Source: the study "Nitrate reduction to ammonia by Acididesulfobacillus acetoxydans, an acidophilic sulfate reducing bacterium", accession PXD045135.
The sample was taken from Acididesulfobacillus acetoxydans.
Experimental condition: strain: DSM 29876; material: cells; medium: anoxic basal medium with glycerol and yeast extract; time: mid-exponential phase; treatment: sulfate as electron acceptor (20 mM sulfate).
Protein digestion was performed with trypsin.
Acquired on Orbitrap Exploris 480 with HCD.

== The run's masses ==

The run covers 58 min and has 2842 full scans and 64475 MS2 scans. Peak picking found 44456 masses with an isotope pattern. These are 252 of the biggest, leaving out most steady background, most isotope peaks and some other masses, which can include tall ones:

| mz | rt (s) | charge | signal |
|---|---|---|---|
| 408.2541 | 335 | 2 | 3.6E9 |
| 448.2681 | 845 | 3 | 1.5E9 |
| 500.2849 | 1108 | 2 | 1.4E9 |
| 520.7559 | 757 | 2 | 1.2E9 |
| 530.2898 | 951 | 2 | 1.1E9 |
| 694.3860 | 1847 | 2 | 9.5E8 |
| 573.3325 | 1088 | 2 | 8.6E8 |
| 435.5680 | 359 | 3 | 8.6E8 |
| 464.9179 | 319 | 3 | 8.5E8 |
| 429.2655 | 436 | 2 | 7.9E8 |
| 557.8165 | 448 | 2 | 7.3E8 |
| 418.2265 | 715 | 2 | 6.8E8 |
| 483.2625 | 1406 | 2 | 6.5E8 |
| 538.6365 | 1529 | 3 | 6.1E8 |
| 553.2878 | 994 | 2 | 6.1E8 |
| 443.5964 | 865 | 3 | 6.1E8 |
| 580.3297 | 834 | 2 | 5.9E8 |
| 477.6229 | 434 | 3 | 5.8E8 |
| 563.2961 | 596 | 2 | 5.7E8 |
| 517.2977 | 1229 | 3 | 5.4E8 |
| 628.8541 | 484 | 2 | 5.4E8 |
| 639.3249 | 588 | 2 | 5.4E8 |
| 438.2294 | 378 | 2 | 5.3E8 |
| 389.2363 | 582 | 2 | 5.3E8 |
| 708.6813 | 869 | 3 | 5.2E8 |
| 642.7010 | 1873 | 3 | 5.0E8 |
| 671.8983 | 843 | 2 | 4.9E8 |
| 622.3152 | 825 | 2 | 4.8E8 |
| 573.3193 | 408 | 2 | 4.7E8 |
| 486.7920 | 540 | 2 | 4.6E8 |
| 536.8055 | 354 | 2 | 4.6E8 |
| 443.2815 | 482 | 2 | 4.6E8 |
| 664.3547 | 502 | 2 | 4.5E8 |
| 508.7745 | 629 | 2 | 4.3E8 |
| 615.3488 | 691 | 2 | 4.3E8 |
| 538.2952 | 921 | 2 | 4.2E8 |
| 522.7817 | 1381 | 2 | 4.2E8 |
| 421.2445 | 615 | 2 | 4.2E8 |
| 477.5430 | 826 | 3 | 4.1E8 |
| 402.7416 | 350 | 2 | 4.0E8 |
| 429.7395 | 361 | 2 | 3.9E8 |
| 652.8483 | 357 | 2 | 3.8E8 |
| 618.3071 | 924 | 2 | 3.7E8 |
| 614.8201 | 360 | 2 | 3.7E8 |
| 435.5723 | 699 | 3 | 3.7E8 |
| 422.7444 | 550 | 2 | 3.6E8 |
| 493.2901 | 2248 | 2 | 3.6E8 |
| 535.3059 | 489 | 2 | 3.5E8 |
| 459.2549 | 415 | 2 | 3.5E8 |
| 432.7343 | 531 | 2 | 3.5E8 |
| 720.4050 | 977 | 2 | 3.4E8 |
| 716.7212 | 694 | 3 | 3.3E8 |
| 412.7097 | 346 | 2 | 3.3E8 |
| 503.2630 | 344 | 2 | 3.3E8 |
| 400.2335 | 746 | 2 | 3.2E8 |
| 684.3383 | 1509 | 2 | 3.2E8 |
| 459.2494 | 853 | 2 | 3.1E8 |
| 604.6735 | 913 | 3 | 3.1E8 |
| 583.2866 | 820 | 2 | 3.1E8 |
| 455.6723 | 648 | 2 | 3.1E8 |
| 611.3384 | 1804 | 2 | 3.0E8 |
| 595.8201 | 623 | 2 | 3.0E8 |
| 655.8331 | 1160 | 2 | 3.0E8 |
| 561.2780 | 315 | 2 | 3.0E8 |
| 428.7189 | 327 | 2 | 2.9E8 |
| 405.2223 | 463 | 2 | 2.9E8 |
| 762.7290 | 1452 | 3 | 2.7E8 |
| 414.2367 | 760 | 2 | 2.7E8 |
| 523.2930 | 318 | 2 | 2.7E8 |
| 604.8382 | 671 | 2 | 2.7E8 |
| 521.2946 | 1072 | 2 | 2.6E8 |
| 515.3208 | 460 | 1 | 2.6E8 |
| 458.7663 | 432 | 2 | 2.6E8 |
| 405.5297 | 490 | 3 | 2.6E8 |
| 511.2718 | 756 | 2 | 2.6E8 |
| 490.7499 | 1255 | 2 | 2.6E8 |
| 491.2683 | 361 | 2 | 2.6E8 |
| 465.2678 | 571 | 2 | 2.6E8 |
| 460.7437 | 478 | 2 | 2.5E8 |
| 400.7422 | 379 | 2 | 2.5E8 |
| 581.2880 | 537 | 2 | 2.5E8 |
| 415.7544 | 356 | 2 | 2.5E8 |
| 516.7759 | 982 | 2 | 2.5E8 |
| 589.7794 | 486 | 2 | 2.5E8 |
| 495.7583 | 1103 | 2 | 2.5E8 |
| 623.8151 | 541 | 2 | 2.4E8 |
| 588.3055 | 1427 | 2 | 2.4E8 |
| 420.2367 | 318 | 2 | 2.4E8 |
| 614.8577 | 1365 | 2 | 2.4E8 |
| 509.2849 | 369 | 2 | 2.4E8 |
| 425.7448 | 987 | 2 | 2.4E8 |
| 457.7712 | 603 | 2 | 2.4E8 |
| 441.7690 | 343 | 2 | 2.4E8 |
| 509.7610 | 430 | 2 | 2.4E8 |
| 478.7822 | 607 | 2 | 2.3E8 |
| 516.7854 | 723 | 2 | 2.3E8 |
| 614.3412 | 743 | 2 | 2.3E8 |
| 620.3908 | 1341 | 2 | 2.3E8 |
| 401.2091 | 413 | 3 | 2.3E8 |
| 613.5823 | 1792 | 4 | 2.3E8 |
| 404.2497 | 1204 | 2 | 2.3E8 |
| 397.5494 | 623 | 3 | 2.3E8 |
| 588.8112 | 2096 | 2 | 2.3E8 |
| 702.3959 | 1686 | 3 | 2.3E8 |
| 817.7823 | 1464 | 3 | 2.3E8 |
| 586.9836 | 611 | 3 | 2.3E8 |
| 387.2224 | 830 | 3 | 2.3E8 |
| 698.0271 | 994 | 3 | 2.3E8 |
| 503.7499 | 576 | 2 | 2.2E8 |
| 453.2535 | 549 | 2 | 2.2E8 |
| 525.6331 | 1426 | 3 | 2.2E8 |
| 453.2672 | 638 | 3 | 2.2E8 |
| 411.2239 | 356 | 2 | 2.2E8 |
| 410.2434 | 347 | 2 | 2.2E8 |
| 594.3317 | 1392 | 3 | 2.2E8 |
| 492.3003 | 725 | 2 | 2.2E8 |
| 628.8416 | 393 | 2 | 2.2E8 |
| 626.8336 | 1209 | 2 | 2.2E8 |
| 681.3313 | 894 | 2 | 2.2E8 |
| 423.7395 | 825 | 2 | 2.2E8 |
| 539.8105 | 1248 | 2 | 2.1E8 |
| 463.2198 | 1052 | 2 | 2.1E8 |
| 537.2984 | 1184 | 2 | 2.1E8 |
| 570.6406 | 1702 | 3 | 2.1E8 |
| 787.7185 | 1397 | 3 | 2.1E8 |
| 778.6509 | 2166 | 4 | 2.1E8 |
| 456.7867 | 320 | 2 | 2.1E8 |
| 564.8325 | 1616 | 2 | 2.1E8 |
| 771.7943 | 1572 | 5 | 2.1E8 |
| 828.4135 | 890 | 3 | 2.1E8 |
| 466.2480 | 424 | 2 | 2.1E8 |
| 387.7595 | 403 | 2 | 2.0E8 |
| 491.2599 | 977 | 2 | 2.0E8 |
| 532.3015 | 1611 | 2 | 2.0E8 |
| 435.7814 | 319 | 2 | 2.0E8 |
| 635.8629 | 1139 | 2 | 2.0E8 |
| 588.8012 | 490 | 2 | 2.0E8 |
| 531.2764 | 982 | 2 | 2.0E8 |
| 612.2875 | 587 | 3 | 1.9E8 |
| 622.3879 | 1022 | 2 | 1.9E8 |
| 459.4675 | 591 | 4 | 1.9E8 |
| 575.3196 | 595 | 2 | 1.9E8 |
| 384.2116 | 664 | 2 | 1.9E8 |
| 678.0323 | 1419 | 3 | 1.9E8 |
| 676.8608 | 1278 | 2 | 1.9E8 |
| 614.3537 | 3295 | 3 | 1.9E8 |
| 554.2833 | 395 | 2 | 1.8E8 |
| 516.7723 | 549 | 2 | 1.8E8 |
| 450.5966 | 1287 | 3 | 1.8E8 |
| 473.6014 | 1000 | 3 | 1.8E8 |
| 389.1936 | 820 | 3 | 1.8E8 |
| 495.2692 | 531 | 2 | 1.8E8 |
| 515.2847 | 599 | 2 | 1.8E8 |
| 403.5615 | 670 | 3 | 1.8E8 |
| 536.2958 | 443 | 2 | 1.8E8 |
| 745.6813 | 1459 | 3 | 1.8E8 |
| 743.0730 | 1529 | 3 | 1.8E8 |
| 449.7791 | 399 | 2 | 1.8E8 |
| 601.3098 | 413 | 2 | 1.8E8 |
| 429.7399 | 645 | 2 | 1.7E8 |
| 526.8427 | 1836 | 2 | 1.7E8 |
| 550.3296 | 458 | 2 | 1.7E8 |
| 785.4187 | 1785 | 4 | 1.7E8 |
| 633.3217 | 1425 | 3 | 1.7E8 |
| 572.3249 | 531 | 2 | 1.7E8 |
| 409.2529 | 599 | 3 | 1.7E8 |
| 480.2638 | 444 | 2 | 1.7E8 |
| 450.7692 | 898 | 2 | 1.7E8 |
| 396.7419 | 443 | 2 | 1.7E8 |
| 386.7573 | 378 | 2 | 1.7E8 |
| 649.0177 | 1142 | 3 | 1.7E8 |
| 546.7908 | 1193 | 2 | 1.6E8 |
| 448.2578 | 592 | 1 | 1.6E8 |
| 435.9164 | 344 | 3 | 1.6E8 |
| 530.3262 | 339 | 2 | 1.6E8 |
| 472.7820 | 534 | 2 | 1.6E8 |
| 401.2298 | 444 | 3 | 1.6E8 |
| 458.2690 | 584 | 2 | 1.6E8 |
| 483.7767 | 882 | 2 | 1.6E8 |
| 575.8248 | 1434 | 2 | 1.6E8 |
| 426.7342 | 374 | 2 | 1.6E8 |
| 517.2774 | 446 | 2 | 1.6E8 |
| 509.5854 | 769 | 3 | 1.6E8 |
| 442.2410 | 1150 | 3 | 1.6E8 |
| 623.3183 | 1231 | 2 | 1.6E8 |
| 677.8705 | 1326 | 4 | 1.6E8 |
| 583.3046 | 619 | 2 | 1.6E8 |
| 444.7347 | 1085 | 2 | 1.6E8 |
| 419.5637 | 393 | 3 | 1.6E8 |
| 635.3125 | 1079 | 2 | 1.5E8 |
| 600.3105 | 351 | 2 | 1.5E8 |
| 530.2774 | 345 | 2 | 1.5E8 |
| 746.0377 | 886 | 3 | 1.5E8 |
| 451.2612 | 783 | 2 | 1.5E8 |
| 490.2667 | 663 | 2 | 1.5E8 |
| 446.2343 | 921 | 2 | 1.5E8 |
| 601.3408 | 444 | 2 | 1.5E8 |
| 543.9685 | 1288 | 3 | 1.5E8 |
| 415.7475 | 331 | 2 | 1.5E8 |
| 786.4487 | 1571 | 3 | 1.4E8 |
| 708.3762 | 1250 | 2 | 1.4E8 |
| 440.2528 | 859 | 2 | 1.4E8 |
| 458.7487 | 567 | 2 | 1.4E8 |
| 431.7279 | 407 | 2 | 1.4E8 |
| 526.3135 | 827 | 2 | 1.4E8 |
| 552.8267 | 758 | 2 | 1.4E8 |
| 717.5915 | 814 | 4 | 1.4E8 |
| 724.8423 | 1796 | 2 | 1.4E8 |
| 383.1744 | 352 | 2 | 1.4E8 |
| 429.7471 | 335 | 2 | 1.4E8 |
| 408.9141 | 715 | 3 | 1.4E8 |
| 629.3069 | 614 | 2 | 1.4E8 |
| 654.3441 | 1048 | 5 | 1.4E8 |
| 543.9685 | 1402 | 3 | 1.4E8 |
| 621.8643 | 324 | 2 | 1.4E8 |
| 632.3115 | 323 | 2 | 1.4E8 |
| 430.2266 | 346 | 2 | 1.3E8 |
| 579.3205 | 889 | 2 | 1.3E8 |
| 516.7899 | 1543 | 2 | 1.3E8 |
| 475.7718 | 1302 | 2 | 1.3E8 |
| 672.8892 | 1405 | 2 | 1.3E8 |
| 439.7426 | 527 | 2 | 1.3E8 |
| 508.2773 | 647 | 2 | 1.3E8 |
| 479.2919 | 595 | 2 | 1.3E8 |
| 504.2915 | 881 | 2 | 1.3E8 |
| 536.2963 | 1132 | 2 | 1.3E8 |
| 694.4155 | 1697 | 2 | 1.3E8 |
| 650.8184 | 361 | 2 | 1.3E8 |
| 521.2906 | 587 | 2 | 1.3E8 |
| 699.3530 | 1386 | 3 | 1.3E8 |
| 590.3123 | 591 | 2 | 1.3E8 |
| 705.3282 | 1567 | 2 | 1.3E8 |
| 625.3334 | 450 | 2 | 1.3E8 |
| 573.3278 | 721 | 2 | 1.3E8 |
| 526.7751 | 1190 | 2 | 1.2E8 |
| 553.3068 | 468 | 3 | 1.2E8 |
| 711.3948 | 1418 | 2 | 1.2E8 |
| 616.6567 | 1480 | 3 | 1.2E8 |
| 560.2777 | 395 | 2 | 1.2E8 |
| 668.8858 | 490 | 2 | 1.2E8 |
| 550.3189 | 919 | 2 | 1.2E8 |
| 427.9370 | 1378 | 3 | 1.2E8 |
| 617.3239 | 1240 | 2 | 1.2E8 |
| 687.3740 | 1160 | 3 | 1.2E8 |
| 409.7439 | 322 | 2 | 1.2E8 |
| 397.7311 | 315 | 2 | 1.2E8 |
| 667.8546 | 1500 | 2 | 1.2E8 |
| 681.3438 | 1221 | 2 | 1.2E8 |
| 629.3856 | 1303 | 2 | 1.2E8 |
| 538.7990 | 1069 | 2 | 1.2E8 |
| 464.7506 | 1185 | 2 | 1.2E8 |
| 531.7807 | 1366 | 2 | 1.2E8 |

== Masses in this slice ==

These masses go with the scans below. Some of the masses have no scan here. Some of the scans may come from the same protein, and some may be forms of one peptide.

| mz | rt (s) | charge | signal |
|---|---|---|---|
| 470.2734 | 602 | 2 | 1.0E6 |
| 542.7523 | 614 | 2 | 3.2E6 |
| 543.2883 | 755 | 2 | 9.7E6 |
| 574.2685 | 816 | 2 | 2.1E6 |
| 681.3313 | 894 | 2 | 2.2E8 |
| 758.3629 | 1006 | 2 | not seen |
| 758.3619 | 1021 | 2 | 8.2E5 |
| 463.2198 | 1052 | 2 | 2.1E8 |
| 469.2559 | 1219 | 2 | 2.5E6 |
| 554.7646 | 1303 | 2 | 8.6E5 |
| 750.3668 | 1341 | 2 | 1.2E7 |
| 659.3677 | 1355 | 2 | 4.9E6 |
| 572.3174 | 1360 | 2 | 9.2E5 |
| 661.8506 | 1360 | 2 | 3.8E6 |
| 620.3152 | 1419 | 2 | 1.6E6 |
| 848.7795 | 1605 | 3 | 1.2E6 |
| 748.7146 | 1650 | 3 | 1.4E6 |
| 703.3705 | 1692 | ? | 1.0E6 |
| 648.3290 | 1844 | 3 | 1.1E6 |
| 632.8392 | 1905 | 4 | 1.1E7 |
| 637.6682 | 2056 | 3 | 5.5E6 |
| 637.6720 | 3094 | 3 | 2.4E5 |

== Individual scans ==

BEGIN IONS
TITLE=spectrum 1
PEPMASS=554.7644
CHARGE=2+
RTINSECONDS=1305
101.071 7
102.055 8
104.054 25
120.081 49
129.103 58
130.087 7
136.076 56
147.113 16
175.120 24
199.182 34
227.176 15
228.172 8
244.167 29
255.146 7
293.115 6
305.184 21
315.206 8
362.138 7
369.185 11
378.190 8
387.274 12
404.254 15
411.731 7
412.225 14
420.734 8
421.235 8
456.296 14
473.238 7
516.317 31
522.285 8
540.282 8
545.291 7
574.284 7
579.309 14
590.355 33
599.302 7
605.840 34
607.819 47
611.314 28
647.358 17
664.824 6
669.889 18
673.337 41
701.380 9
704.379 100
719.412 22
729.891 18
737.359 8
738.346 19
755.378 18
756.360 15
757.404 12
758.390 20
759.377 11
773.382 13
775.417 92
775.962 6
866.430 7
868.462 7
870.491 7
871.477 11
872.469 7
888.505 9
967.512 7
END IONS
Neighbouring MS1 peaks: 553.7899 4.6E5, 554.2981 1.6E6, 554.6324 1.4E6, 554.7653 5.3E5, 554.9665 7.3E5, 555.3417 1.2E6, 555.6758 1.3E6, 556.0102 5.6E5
Ions assigned:
- imm Q, 101.07
- imm E, 102.06
- y1-18, 129.10
- y1-17, 130.09
- imm Y, 136.08
- y1, 147.11
- y3, 305.18
- a3, 362.14
- y4, 404.25
- y6, 590.36
- y7-18, 701.38
Peptide candidates:
1. (pyro)-QDYESVVGTK [0.90]
Probably co-isolated: QATKDAGTIAGMEVLR (3+), giving y1 175.12, y3 387.27, y4 516.32, y5 647.36, y6 704.38, b8 773.38, y7 775.42

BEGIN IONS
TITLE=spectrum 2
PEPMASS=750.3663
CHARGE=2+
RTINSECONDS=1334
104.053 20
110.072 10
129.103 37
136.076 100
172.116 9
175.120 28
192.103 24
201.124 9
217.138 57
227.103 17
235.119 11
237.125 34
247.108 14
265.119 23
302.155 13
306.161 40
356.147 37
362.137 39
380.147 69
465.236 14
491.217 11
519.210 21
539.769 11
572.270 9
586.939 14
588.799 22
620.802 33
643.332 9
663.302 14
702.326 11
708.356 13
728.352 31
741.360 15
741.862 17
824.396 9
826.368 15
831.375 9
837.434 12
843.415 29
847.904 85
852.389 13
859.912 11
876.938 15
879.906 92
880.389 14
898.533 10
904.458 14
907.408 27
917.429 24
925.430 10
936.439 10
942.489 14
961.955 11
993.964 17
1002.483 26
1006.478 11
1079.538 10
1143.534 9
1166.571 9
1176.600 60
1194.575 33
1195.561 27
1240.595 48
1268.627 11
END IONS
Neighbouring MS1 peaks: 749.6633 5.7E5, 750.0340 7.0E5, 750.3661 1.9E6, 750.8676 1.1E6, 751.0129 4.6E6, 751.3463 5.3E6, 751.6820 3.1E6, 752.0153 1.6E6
Ions assigned:
- imm M, 104.05
- imm Y, 136.08
- y1, 175.12
- y2, 306.16
- y5, 663.30
- p-18(2+), 741.36
- p-17(2+), 741.86
- y6, 826.37
- b7, 837.43
- y7, 925.43
- a10, 1166.57
- b10, 1194.58
- y9-17, 1195.56
Peptide candidates:
1. TSVMRVYPMEMR [0.90]

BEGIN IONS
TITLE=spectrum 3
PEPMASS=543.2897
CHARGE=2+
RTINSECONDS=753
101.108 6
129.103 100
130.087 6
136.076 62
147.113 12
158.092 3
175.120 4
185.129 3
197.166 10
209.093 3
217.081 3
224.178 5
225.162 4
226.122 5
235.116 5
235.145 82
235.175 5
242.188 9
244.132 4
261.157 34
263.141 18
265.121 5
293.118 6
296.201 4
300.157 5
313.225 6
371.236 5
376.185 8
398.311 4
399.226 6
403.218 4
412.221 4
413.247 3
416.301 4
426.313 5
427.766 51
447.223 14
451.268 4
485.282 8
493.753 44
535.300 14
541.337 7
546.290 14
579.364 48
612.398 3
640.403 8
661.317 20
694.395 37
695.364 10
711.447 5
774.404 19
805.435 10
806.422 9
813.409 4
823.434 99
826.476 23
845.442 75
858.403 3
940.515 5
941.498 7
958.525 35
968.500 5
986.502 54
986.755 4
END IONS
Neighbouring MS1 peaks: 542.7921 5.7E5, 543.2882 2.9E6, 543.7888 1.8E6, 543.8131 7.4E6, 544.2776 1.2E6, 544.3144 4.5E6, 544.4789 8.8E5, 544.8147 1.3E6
Ions assigned:
- imm K, 101.11
- y1-18, 129.10
- y1-17, 130.09
- imm Y, 136.08
- y1, 147.11
- a2, 235.15
- b2, 263.14
- y6-18(2+), 403.22
- y6(2+), 412.22
- y3, 416.30
- y7(2+), 493.75
- y4, 579.36
- y5, 694.40
- y6, 823.43
- y7, 986.50
Peptide candidates:
1. VYEDYRLK [0.99]
Probably co-isolated: KLALDVADNK (2+), giving b2 242.19, y2 261.16, b3 313.23, y3 376.19, b4 426.31, y4 447.22, b5 541.34, y5 546.29, b6 640.40, y6 661.32, b7 711.45, y7 774.40, b8 826.48, y8 845.44, b9 940.52, y9 958.53

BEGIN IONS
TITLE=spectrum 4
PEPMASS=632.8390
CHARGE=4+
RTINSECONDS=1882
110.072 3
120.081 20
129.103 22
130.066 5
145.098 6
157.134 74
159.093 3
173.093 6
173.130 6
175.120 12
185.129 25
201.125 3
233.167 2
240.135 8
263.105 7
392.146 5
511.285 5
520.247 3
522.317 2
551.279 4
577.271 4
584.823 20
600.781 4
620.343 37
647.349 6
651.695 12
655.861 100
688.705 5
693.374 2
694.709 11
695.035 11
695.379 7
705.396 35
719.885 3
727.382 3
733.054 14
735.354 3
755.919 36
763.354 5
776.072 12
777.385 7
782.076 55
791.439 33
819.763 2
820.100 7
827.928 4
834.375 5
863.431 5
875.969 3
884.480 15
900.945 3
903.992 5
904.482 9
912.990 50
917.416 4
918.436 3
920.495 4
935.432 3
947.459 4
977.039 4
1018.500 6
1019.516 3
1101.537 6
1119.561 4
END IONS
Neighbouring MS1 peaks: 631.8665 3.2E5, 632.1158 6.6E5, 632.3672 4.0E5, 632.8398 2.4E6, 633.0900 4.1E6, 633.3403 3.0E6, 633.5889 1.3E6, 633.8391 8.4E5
Ions assigned:
- imm H, 110.07
- imm F, 120.08
- internal AT-28, 145.10
- a2, 157.13
- imm W, 159.09
- internal AT, 173.09
- internal TV-28, 173.13
- y1, 175.12
- b2, 185.13
- internal TV, 201.13
- internal FD, 263.11
- internal FDE, 392.15
- y8(2+), 511.29
- internal FDEK, 520.25
- y4, 522.32
- b10-18(2+), 551.28
- y9(2+), 584.82
- y10(2+), 620.34
- y11-17(2+), 647.35
- y17(3+), 651.70
- y11(2+), 655.86
- y18(3+), 694.71
- y12(2+), 705.40
- y19(3+), 733.05
- y13(2+), 755.92
- y20(3+), 782.08
- y14(2+), 791.44
- y21(3+), 819.76
- y21(3+) isotope, 820.10
- y15-17(2+), 875.97
- y15(2+), 884.48
- y16-18(2+), 903.99
- y16-17(2+), 904.48
- y16(2+), 912.99
- b8, 947.46
- y17(2+), 977.04
- b9, 1018.50
- b10-18, 1101.54
- b10, 1119.56
Peptide candidates:
1. ALFDEKGWATVAAFQTRNPLHR [0.99]

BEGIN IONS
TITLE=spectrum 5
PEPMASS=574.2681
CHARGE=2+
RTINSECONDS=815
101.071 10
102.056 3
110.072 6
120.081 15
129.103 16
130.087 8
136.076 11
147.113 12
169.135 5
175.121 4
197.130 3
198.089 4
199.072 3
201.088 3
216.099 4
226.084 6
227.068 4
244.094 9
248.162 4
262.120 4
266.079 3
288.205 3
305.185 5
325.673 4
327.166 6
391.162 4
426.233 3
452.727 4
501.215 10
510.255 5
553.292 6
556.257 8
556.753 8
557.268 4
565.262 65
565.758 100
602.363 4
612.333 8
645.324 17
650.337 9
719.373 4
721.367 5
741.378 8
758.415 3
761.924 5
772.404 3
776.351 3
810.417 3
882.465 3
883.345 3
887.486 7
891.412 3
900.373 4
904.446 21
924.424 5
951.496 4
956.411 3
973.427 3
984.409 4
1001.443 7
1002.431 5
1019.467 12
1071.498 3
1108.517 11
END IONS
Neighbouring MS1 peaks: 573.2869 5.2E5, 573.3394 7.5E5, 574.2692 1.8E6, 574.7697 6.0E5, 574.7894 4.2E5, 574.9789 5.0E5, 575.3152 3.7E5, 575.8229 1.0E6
Ions assigned: no assignments
Peptide candidates: not identified

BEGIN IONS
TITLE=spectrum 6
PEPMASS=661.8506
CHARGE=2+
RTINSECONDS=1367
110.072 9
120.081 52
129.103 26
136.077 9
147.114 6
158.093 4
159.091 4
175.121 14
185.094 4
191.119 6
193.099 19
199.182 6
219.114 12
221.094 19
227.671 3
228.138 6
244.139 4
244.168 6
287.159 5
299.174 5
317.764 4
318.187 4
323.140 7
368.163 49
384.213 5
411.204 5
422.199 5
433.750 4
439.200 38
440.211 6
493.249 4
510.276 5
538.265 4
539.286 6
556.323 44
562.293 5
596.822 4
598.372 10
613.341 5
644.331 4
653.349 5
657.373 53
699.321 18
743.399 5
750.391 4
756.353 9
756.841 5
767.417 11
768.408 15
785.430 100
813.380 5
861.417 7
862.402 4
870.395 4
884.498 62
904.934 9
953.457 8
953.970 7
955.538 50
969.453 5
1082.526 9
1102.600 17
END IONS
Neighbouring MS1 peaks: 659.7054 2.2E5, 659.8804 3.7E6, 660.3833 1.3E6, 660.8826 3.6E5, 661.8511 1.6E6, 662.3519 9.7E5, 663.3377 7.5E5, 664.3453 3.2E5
Ions assigned:
- imm F, 120.08
- imm Y, 136.08
- y1-17, 158.09
- y1, 175.12
- internal FA-28, 191.12
- a2, 193.10
- internal FA, 219.11
- b2, 221.09
- internal VQ, 228.14
- internal AVQ, 299.17
- b3, 368.16
- y7-18(2+), 384.21
- a4, 411.20
- y8-18(2+), 433.75
- b4, 439.20
- a5, 510.28
- b5, 538.27
- y5, 556.32
- y6, 657.37
- y7-18, 767.42
- y7-17, 768.41
- y7, 785.43
- y8, 884.50
- y9, 955.54
- y10, 1102.60
Peptide candidates:
1. GYFAVQTPQGVR [0.99]

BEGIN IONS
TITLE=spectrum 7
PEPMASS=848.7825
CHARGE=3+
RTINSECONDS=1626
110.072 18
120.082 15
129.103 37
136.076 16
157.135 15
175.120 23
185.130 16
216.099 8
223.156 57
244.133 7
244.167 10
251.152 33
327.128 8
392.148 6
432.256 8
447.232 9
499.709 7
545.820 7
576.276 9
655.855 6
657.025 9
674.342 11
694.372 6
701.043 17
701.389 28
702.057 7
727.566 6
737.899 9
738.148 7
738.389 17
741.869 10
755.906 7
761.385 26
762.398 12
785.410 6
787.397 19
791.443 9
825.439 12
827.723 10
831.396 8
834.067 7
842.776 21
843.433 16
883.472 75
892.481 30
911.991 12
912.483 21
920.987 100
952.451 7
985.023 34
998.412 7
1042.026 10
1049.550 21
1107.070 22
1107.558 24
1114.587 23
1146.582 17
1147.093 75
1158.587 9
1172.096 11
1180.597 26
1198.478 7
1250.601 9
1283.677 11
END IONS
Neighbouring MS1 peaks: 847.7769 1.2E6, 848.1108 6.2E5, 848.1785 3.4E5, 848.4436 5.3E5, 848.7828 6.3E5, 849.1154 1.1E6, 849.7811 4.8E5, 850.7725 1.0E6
Ions assigned:
- imm H, 110.07
- imm F, 120.08
- a2, 157.14
- y1, 175.12
- b2, 185.13
- internal LH-28, 223.16
- internal LH, 251.15
- internal FDE, 392.15
- b4, 447.23
- b5, 576.28
- y11(2+), 655.86
- y13(2+), 755.91
- b7, 761.39
- b14(2+), 762.40
- y14(2+), 791.44
- p-18(3+), 842.78
- y15-18(2+), 883.47
- y15(2+), 892.48
- y16-18(2+), 911.99
- y16-17(2+), 912.48
- y16(2+), 920.99
- y17(2+), 985.02
- y18(2+), 1049.55
- y19(2+), 1107.07
- y20-17(2+), 1172.10
- y20(2+), 1180.60
Peptide candidates:
1. ALFDEKGW(ox)ATVAAFQTRNPLHR [0.40]

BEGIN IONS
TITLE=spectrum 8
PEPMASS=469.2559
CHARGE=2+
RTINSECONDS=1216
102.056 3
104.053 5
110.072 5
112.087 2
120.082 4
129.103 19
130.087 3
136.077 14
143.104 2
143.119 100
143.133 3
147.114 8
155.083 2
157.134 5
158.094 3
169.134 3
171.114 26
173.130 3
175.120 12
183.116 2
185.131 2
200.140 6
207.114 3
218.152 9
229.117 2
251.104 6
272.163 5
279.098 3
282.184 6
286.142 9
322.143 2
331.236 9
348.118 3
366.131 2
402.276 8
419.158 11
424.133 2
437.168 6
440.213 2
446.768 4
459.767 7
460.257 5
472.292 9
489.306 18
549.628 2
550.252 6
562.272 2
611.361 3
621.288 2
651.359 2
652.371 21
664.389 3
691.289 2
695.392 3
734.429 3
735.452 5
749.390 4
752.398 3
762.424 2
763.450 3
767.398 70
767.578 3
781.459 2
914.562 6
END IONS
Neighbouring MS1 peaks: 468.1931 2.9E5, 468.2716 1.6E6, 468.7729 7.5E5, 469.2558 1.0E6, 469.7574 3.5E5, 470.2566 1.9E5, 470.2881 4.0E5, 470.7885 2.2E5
Ions assigned:
- y1-18, 129.10
- y1-17, 130.09
- imm Y, 136.08
- a2, 143.12
- y1, 147.11
- internal AL-28, 157.13
- b2, 171.11
- internal AL, 185.13
- y2-18, 200.14
- y2, 218.15
- internal YS, 251.10
- internal SAL, 272.16
- internal DY, 279.10
- b3, 286.14
- internal YSA, 322.14
- y3, 331.24
- internal DYS, 366.13
- y4, 402.28
- internal DYSA, 437.17
- y5, 489.31
- y6, 652.37
- y7-18, 749.39
- y7, 767.40
Peptide candidates:
1. GLDYSALAK [0.99]

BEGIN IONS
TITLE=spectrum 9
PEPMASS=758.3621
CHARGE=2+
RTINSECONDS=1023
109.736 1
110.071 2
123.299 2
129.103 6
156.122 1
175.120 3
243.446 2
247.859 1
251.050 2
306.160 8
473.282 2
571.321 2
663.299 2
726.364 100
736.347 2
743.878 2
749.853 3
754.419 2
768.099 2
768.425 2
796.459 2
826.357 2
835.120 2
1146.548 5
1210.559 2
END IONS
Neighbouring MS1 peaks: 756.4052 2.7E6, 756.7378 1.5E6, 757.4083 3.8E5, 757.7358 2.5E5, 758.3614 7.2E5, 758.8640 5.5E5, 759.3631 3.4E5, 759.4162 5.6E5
Against scan 2, the neutral mass is about 15.99 Da heavier. The peaks in common include that scan's y1, y2, y5 and y6. Moved by the same mass: scan 2's b10 to 1210.56.
Ions assigned:
- y1, 175.12
- y2, 306.16
- y5, 663.30
- p-64(2+), 726.36
- p-17(2+), 749.85
- y6, 826.36
- b10, 1210.56
Peptide candidates:
1. TSVM(ox)RVYPMEMR [0.90]

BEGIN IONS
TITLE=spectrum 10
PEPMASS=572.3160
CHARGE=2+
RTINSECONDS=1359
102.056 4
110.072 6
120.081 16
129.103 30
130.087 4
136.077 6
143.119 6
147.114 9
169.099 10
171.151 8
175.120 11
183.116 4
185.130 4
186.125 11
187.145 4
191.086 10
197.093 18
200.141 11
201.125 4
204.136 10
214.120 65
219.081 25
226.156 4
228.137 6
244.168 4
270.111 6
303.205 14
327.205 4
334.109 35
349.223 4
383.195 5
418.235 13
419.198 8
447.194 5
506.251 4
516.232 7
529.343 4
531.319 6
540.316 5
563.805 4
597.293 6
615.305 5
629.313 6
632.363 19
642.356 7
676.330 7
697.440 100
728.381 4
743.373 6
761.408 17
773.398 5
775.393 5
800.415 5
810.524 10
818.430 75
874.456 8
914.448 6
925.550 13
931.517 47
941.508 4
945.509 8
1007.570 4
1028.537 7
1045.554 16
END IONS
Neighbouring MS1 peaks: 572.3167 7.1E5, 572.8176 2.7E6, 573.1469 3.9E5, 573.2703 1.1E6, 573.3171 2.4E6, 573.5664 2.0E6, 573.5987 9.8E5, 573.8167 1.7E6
Ions assigned:
- y1, 175.12
- a2, 191.09
- b2, 219.08
- b3-64, 270.11
- b3, 334.11
- y7(2+), 349.22
- b4-64, 383.20
- a4, 419.20
- b4, 447.19
- y5, 529.34
- p-64(2+), 540.32
- p-17(2+), 563.81
- y7, 697.44
- y8, 810.52
- y9, 925.55
Peptide candidates:
1. M(ox)ADIPAGALIR [0.99]
Probably co-isolated: VNLGETLDVGK (2+), giving y1 147.11, y2 204.14, b2 214.12, y3 303.21, b3 327.21, y4 418.24, y5 531.32, y6 632.36, y7 761.41, y8 818.43, y9 931.52, y10 1045.55

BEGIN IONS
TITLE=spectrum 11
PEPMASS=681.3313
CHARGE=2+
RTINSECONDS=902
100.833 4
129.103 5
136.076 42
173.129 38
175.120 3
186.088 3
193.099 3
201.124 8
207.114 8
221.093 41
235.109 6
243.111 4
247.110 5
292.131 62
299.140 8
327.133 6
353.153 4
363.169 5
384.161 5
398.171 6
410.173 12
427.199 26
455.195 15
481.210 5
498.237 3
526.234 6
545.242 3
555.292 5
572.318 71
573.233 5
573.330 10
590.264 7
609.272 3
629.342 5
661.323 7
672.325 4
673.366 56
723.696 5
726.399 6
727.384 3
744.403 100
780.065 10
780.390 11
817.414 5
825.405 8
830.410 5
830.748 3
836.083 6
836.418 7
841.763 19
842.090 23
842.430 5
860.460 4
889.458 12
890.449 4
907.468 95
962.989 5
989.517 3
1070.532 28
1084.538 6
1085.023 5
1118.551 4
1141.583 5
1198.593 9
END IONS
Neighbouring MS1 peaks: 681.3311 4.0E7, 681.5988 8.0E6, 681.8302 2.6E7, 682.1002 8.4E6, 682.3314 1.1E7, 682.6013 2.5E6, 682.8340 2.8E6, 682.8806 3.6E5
Ions assigned:
- imm Y, 136.08
- y1, 175.12
- a2, 193.10
- internal AY-28, 207.11
- b2, 221.09
- internal AY, 235.11
- b3, 292.13
- internal YY-28, 299.14
- internal YY, 327.13
- internal AYY, 398.17
- a4, 427.20
- b4, 455.20
- y5-17, 555.29
- y5, 572.32
- p-18(2+), 672.33
- y6, 673.37
- y7-18, 726.40
- y7-17, 727.38
- y7, 744.40
- y8-18, 889.46
- y8-17, 890.45
- y8, 907.47
- y9, 1070.53
- y11, 1198.59
Peptide candidates:
1. YGAYYATPAQTR [0.99]

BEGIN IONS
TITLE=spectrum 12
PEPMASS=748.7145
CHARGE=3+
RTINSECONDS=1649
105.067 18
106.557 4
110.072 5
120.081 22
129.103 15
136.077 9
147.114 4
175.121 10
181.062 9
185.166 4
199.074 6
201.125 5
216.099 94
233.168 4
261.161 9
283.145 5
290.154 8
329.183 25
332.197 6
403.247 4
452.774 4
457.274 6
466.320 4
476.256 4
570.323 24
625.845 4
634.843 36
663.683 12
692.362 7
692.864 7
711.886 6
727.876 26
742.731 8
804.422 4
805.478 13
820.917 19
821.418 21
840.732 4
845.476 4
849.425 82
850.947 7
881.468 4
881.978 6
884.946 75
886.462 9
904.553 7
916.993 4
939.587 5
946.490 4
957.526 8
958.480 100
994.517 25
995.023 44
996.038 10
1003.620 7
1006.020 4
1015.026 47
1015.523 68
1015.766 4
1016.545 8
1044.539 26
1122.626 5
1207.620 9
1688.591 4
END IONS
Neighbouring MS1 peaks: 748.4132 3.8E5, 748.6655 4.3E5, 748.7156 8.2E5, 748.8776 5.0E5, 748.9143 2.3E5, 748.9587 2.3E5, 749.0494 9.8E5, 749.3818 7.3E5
Ions assigned:
- imm F, 120.08
- y1, 175.12
- b2-17, 199.07
- b2, 216.10
- internal IF-28, 233.17
- internal IF, 261.16
- b3, 329.18
- internal IFA, 332.20
- y7(2+), 457.27
- b4, 476.26
- y9(2+), 570.32
- y10-18(2+), 625.85
- y10(2+), 634.84
- y11(2+), 692.36
- y11(2+) isotope, 692.86
- y12(2+), 727.88
- y13(2+), 820.92
- y13(2+) isotope, 821.42
- y14(2+), 849.43
- y15(2+), 884.95
- y16(2+), 958.48
- y17-18(2+), 1006.02
- y17(2+), 1015.03
- y17(2+) isotope, 1015.52
Peptide candidates:
1. SQIFAGWADEPEVRNQIQR [0.99]

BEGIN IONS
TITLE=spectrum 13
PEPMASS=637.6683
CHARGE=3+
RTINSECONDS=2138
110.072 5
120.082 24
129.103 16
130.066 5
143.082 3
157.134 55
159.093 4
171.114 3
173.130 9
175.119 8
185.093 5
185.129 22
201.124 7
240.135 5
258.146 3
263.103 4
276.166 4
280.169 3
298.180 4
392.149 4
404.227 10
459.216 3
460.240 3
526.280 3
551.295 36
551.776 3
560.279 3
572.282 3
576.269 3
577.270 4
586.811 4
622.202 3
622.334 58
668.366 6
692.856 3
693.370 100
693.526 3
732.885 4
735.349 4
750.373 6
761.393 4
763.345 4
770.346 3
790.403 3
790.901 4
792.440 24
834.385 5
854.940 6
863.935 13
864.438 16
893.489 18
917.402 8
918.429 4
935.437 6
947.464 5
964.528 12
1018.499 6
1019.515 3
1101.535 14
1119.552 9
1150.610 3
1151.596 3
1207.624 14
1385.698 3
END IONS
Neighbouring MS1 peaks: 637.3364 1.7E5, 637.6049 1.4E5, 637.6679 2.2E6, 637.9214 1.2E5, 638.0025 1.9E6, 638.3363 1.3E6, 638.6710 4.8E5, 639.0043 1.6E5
Relative to scan 4, this peptide measures about 617.34 Da lighter. Shared peaks include that scan's b2, b8, b9, b10 and y1. Shifted by that mass, divided by the ion's charge: scan 4's y17(2+) to 668.37 (y12(2+) here).
Ions assigned:
- imm F, 120.08
- internal AA, 143.08
- a2, 157.13
- imm W, 159.09
- internal VA, 171.11
- internal TV-28, 173.13
- y1, 175.12
- b2, 185.13
- internal TV, 201.12
- internal EK-18, 240.14
- internal EK, 258.15
- internal FD, 263.10
- y2, 276.17
- internal FDE, 392.15
- y3, 404.23
- y4, 551.30
- b10(2+), 560.28
- b5, 576.27
- y5, 622.33
- y12(2+), 668.37
- y6, 693.37
- y13(2+), 732.89
- b7, 761.39
- y14(2+), 790.40
- y14(2+) isotope, 790.90
- y7, 792.44
- y15-18(2+), 854.94
- y15(2+), 863.94
- y15(2+) isotope, 864.44
- y8, 893.49
- b8, 947.46
- y9, 964.53
- b9, 1018.50
- b10-18, 1101.54
- b10, 1119.55
- y10, 1150.61
- y11, 1207.62
Peptide candidates:
1. ALFDEKGWATVAAFQTR [0.99]

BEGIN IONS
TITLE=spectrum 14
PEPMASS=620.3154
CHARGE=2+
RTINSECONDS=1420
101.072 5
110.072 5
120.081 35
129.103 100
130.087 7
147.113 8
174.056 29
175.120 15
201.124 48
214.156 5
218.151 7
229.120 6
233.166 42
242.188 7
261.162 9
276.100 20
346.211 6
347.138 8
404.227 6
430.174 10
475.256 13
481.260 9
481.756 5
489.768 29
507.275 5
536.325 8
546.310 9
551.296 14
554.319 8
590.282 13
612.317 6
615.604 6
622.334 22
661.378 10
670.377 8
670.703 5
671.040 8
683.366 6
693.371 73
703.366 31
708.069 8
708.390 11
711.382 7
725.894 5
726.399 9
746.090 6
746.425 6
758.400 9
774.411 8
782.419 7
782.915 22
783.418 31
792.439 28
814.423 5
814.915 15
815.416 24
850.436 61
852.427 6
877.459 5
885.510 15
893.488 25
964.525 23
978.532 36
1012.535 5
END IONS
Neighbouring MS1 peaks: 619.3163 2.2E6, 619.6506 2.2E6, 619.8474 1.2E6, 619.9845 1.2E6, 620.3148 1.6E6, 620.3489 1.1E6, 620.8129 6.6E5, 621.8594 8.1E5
Relative to scan 13, the neutral mass is about 671.37 Da lighter. Recurring here: that scan's y1, y3, y4, y5, y6, y7, y8 and y9. Moved by the same mass: scan 13's b8 to 276.10 (b2 here), b9 to 347.14 (b3 here).
Ions assigned:
- imm Q, 101.07
- imm F, 120.08
- y1, 175.12
- b2, 276.10
- b3, 347.14
- y3, 404.23
- b4-18, 430.17
- y4, 551.30
- y5, 622.33
- y6, 693.37
- y7, 792.44
- y8, 893.49
- y9, 964.53
Peptide candidates:
1. GW(diox)ATVAAFQTR [0.90]

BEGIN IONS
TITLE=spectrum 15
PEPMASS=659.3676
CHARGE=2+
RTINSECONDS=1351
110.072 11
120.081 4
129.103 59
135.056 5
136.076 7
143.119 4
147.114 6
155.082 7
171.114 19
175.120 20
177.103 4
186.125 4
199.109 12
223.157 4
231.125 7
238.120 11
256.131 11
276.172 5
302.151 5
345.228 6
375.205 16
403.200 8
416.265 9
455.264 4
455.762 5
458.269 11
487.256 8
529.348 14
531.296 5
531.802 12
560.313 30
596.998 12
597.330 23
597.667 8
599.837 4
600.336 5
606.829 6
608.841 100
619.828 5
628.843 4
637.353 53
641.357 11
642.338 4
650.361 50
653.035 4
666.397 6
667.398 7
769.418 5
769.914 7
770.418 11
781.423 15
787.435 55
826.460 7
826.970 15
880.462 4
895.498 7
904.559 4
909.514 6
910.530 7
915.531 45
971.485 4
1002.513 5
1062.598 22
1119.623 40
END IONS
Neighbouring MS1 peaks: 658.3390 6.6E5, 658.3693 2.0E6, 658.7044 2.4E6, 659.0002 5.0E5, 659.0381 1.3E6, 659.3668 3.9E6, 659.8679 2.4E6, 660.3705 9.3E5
Ions assigned:
- imm F, 120.08
- internal PG, 155.08
- a2, 171.11
- y1, 175.12
- b2, 199.11
- b3-18, 238.12
- b3, 256.13
- internal FK, 276.17
- internal PGF, 302.15
- y3, 345.23
- a4, 375.21
- b4, 403.20
- y4, 416.27
- y8(2+), 458.27
- b9(2+), 487.26
- y5, 529.35
- b5, 531.30
- y9(2+), 531.80
- y10(2+), 560.31
- y11-18(2+), 599.84
- y11-18(2+) isotope, 600.34
- y11(2+), 608.84
- p-18(2+), 650.36
- y7-18, 769.42
- y7, 787.44
- y8, 915.53
- y9, 1062.60
- y10, 1119.62
Peptide candidates:
1. TPGFKEELAGLR [0.99]

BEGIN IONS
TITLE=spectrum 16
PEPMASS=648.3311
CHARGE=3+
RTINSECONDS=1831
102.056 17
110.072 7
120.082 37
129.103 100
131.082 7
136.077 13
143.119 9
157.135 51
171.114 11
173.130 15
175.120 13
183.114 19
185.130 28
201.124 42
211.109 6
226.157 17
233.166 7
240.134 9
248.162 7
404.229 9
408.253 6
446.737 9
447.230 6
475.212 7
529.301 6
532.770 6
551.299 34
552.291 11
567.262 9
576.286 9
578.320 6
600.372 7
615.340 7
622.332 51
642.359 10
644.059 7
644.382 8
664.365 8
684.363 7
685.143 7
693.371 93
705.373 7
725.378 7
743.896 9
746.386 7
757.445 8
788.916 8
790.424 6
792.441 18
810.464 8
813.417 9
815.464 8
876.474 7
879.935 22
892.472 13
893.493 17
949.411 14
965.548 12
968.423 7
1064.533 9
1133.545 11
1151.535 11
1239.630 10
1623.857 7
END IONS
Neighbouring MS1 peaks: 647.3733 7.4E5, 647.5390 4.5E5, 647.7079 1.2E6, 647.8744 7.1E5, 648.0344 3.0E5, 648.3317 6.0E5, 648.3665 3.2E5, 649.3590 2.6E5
Compared with scan 13, the neutral mass is about 31.99 Da heavier. Shared peaks include scan 13's b2, y1, y3, y4, y5, y6, y7 and y8. Moved by the same mass, divided by the ion's charge: that scan's b10 to 1151.54, y11 to 1239.63, y12(2+) to 684.36, y15(2+) to 879.94.
Ions assigned:
- imm E, 102.06
- imm F, 120.08
- internal VA-28, 143.12
- a2, 157.14
- internal VA, 171.11
- internal TV-28, 173.13
- y1, 175.12
- internal TV-18, 183.11
- b2, 185.13
- internal TV, 201.12
- y3, 404.23
- b4, 447.23
- y4, 551.30
- y5, 622.33
- y12(2+), 684.36
- y6, 693.37
- y7, 792.44
- y8-17, 876.47
- y15(2+), 879.94
- y8, 893.49
- b10-18, 1133.55
- b10, 1151.54
- y11, 1239.63
Peptide candidates:
1. ALFDEKGW(diox)ATVAAFQTR [0.85]

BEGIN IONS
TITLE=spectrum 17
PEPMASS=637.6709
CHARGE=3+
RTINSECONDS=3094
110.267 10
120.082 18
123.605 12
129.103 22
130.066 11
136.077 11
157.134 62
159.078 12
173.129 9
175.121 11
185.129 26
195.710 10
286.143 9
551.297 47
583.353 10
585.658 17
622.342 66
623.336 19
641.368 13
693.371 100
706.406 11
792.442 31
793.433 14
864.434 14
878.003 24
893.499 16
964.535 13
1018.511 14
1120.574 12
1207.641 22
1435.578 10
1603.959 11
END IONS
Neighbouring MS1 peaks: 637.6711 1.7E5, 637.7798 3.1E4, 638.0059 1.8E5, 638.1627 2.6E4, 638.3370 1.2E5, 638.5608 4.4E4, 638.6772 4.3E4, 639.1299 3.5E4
The same precursor as scan 13, but 16 min later. The peaks in common include scan 13's y1, y4, y5, y6, y7, y8, y9 and y11.
Ions assigned:
- imm F, 120.08
- a2, 157.13
- y1, 175.12
- b2, 185.13
- y4, 551.30
- y5, 622.34
- y6, 693.37
- y7, 792.44
- y8, 893.50
- y9, 964.54
- b9, 1018.51
- y11, 1207.64
Peptide candidates:
1. ALFDEKGWATVAAFQTR [0.99]

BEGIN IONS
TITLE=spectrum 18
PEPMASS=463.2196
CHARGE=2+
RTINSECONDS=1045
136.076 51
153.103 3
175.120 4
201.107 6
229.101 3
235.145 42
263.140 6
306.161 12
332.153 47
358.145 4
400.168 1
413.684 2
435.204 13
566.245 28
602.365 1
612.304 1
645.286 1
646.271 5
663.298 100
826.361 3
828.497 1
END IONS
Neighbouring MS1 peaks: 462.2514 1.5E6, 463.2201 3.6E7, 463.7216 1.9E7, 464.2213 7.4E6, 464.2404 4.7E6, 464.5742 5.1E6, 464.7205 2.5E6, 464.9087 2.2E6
Compared with scan 2, the neutral mass is about 574.29 Da lighter. Shared peaks include that scan's y1, y2, y5 and y6. Shifted by that mass: that scan's b7 to 263.14 (b2 here).
Ions assigned:
- imm Y, 136.08
- y1, 175.12
- internal PM-28, 201.11
- internal PM, 229.10
- a2, 235.15
- b2, 263.14
- y2, 306.16
- y5(2+), 332.15
- internal PME, 358.15
- y6(2+), 413.68
- y3, 435.20
- y4, 566.25
- y5-18, 645.29
- y5-17, 646.27
- y5, 663.30
- y6, 826.36
Peptide candidates:
1. VYPMEMR [0.99]

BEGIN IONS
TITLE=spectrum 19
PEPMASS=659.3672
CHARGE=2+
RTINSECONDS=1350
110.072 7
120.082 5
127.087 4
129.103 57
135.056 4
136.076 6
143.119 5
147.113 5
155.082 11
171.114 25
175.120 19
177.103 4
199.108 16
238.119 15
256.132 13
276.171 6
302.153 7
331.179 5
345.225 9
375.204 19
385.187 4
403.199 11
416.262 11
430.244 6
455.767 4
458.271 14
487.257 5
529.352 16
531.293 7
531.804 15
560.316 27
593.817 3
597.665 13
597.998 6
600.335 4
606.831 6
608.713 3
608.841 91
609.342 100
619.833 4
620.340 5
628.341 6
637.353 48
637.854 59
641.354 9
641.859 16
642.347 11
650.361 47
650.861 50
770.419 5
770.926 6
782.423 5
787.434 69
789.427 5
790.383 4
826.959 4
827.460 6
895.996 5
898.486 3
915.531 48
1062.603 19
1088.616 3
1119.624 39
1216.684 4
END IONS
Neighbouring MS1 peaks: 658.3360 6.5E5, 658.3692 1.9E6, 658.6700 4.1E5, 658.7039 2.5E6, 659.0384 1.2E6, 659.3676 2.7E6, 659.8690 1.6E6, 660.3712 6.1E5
Same precursor as scan 15 and at about the same time. The peaks in common include scan 15's y7, y8, y8(2+), y9, y9(2+), y10, y10(2+) and y11(2+).
Ions assigned:
- imm F, 120.08
- internal PG-28, 127.09
- internal PG, 155.08
- a2, 171.11
- y1, 175.12
- b2, 199.11
- b3-18, 238.12
- b3, 256.13
- internal FK, 276.17
- internal PGF, 302.15
- y3, 345.23
- a4, 375.20
- b4-18, 385.19
- b4, 403.20
- y4, 416.26
- internal PGFK, 430.24
- y8(2+), 458.27
- b9(2+), 487.26
- y5, 529.35
- b5, 531.29
- y9(2+), 531.80
- y10(2+), 560.32
- y11-17(2+), 600.34
- y11(2+), 608.84
- y11(2+) isotope, 609.34
- p-18(2+), 650.36
- p-17(2+), 650.86
- y7-17, 770.42
- y7, 787.43
- y8, 915.53
- y9, 1062.60
- y10, 1119.62
- y11, 1216.68
Peptide candidates:
1. TPGFKEELAGLR [0.99]

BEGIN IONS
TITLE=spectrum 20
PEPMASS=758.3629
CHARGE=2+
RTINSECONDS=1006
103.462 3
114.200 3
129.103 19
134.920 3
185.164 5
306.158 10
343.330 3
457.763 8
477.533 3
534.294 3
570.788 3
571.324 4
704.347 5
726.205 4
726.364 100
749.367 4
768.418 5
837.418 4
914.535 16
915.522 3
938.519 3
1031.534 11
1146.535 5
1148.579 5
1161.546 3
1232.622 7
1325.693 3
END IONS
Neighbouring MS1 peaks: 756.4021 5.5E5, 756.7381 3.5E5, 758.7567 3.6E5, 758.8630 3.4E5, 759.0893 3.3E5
Ions assigned:
- y2, 306.16
- p-64(2+), 726.36
- p-18(2+), 749.37
- b7, 837.42
Peptide candidates:
1. TSVMRVYPM(ox)EMR [0.50]
2. TSVM(ox)RVYPMEMR [0.05]
These differ only in where the modification sits.

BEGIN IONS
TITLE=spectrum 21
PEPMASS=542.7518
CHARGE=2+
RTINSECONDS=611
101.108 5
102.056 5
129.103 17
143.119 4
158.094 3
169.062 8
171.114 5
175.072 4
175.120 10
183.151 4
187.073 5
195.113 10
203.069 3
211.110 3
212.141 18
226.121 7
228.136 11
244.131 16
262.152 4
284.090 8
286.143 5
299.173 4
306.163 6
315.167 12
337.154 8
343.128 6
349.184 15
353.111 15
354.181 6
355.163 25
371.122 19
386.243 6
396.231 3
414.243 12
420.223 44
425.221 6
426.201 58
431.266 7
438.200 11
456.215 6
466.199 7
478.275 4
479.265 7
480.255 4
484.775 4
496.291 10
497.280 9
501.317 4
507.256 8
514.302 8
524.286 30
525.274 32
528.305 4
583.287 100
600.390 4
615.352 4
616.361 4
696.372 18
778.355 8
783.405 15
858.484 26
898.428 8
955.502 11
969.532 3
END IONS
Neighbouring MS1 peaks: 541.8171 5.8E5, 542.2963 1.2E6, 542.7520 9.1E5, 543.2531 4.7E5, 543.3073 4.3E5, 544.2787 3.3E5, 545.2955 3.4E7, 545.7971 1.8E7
Ions assigned:
- a1, 102.06
- y1-17, 158.09
- b2-18, 169.06
- y1, 175.12
- b2, 187.07
- y2, 262.15
- b3-18, 284.09
- y3, 349.18
- b4-18, 371.12
- y4, 420.22
- y5, 583.29
- y6, 696.37
- y7, 783.41
- y8, 898.43
Peptide candidates:
1. EGDSLYASSR [0.99]

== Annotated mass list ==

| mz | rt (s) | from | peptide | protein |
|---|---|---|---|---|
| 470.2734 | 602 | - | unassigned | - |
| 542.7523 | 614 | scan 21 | EGDSLYASSR | Flagella basal body rod protein (A0A8S0WHV4) |
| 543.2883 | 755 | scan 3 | VYEDYRLK | Threonine synthase (A0A8S0WN63) |
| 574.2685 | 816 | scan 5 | unassigned | - |
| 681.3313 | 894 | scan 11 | YGAYYATPAQTR | sat |
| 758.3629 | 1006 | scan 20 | TSVMRVYPM(ox)EMR (uncertain) | sat, if the peptide is right |
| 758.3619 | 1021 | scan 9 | TSVM(ox)RVYPMEMR | sat |
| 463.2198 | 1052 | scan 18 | VYPMEMR | sat |
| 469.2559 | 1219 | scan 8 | GLDYSALAK | Threonine synthase (A0A8S0WN63) |
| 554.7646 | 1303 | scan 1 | (pyro)-QDYESVVGTK | sat |
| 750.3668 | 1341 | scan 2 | TSVMRVYPMEMR | sat |
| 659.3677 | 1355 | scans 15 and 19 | TPGFKEELAGLR | Flagella basal body rod protein (A0A8S0WHV4) |
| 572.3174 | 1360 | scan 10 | M(ox)ADIPAGALIR | Flagella basal body rod protein (A0A8S0WHV4) |
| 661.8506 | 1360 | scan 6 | GYFAVQTPQGVR | Flagella basal body rod protein (A0A8S0WHV4) |
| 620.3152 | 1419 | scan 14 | GW(diox)ATVAAFQTR | sat |
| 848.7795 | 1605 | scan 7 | ALFDEKGW(ox)ATVAAFQTRNPLHR (only a guess) | sat, if the peptide is right |
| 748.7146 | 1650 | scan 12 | SQIFAGWADEPEVRNQIQR | Threonine synthase (A0A8S0WN63) |
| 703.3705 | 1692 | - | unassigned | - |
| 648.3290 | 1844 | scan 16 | ALFDEKGW(diox)ATVAAFQTR | sat |
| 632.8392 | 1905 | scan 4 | ALFDEKGWATVAAFQTRNPLHR | sat |
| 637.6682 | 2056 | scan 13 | ALFDEKGWATVAAFQTR | sat |
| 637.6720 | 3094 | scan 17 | ALFDEKGWATVAAFQTR | sat |

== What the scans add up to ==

- Scans 1, 2, 4, 9, 11, 13, 14, 16, 17 and 18: 7 peptides of Sulfate adenylyltransferase (sat, A0A8S0WL52). These scans cover residues 64-73, 172-205 and 256-267 of its 390 residues. Scans 7 and 20 may belong here too.
- Scans 3, 8 and 12: 3 peptides of Threonine synthase (DEACI_1402, A0A8S0WN63). These scans cover residues 44-52, 364-382 and 401-408 of its 491 residues.
- Scans 6, 10, 15, 19 and 21: 4 peptides of Flagella basal body rod protein (DEACI_0244, A0A8S0WHV4). These scans cover residues 31-42, 96-107 and 164-184 of its 244 residues.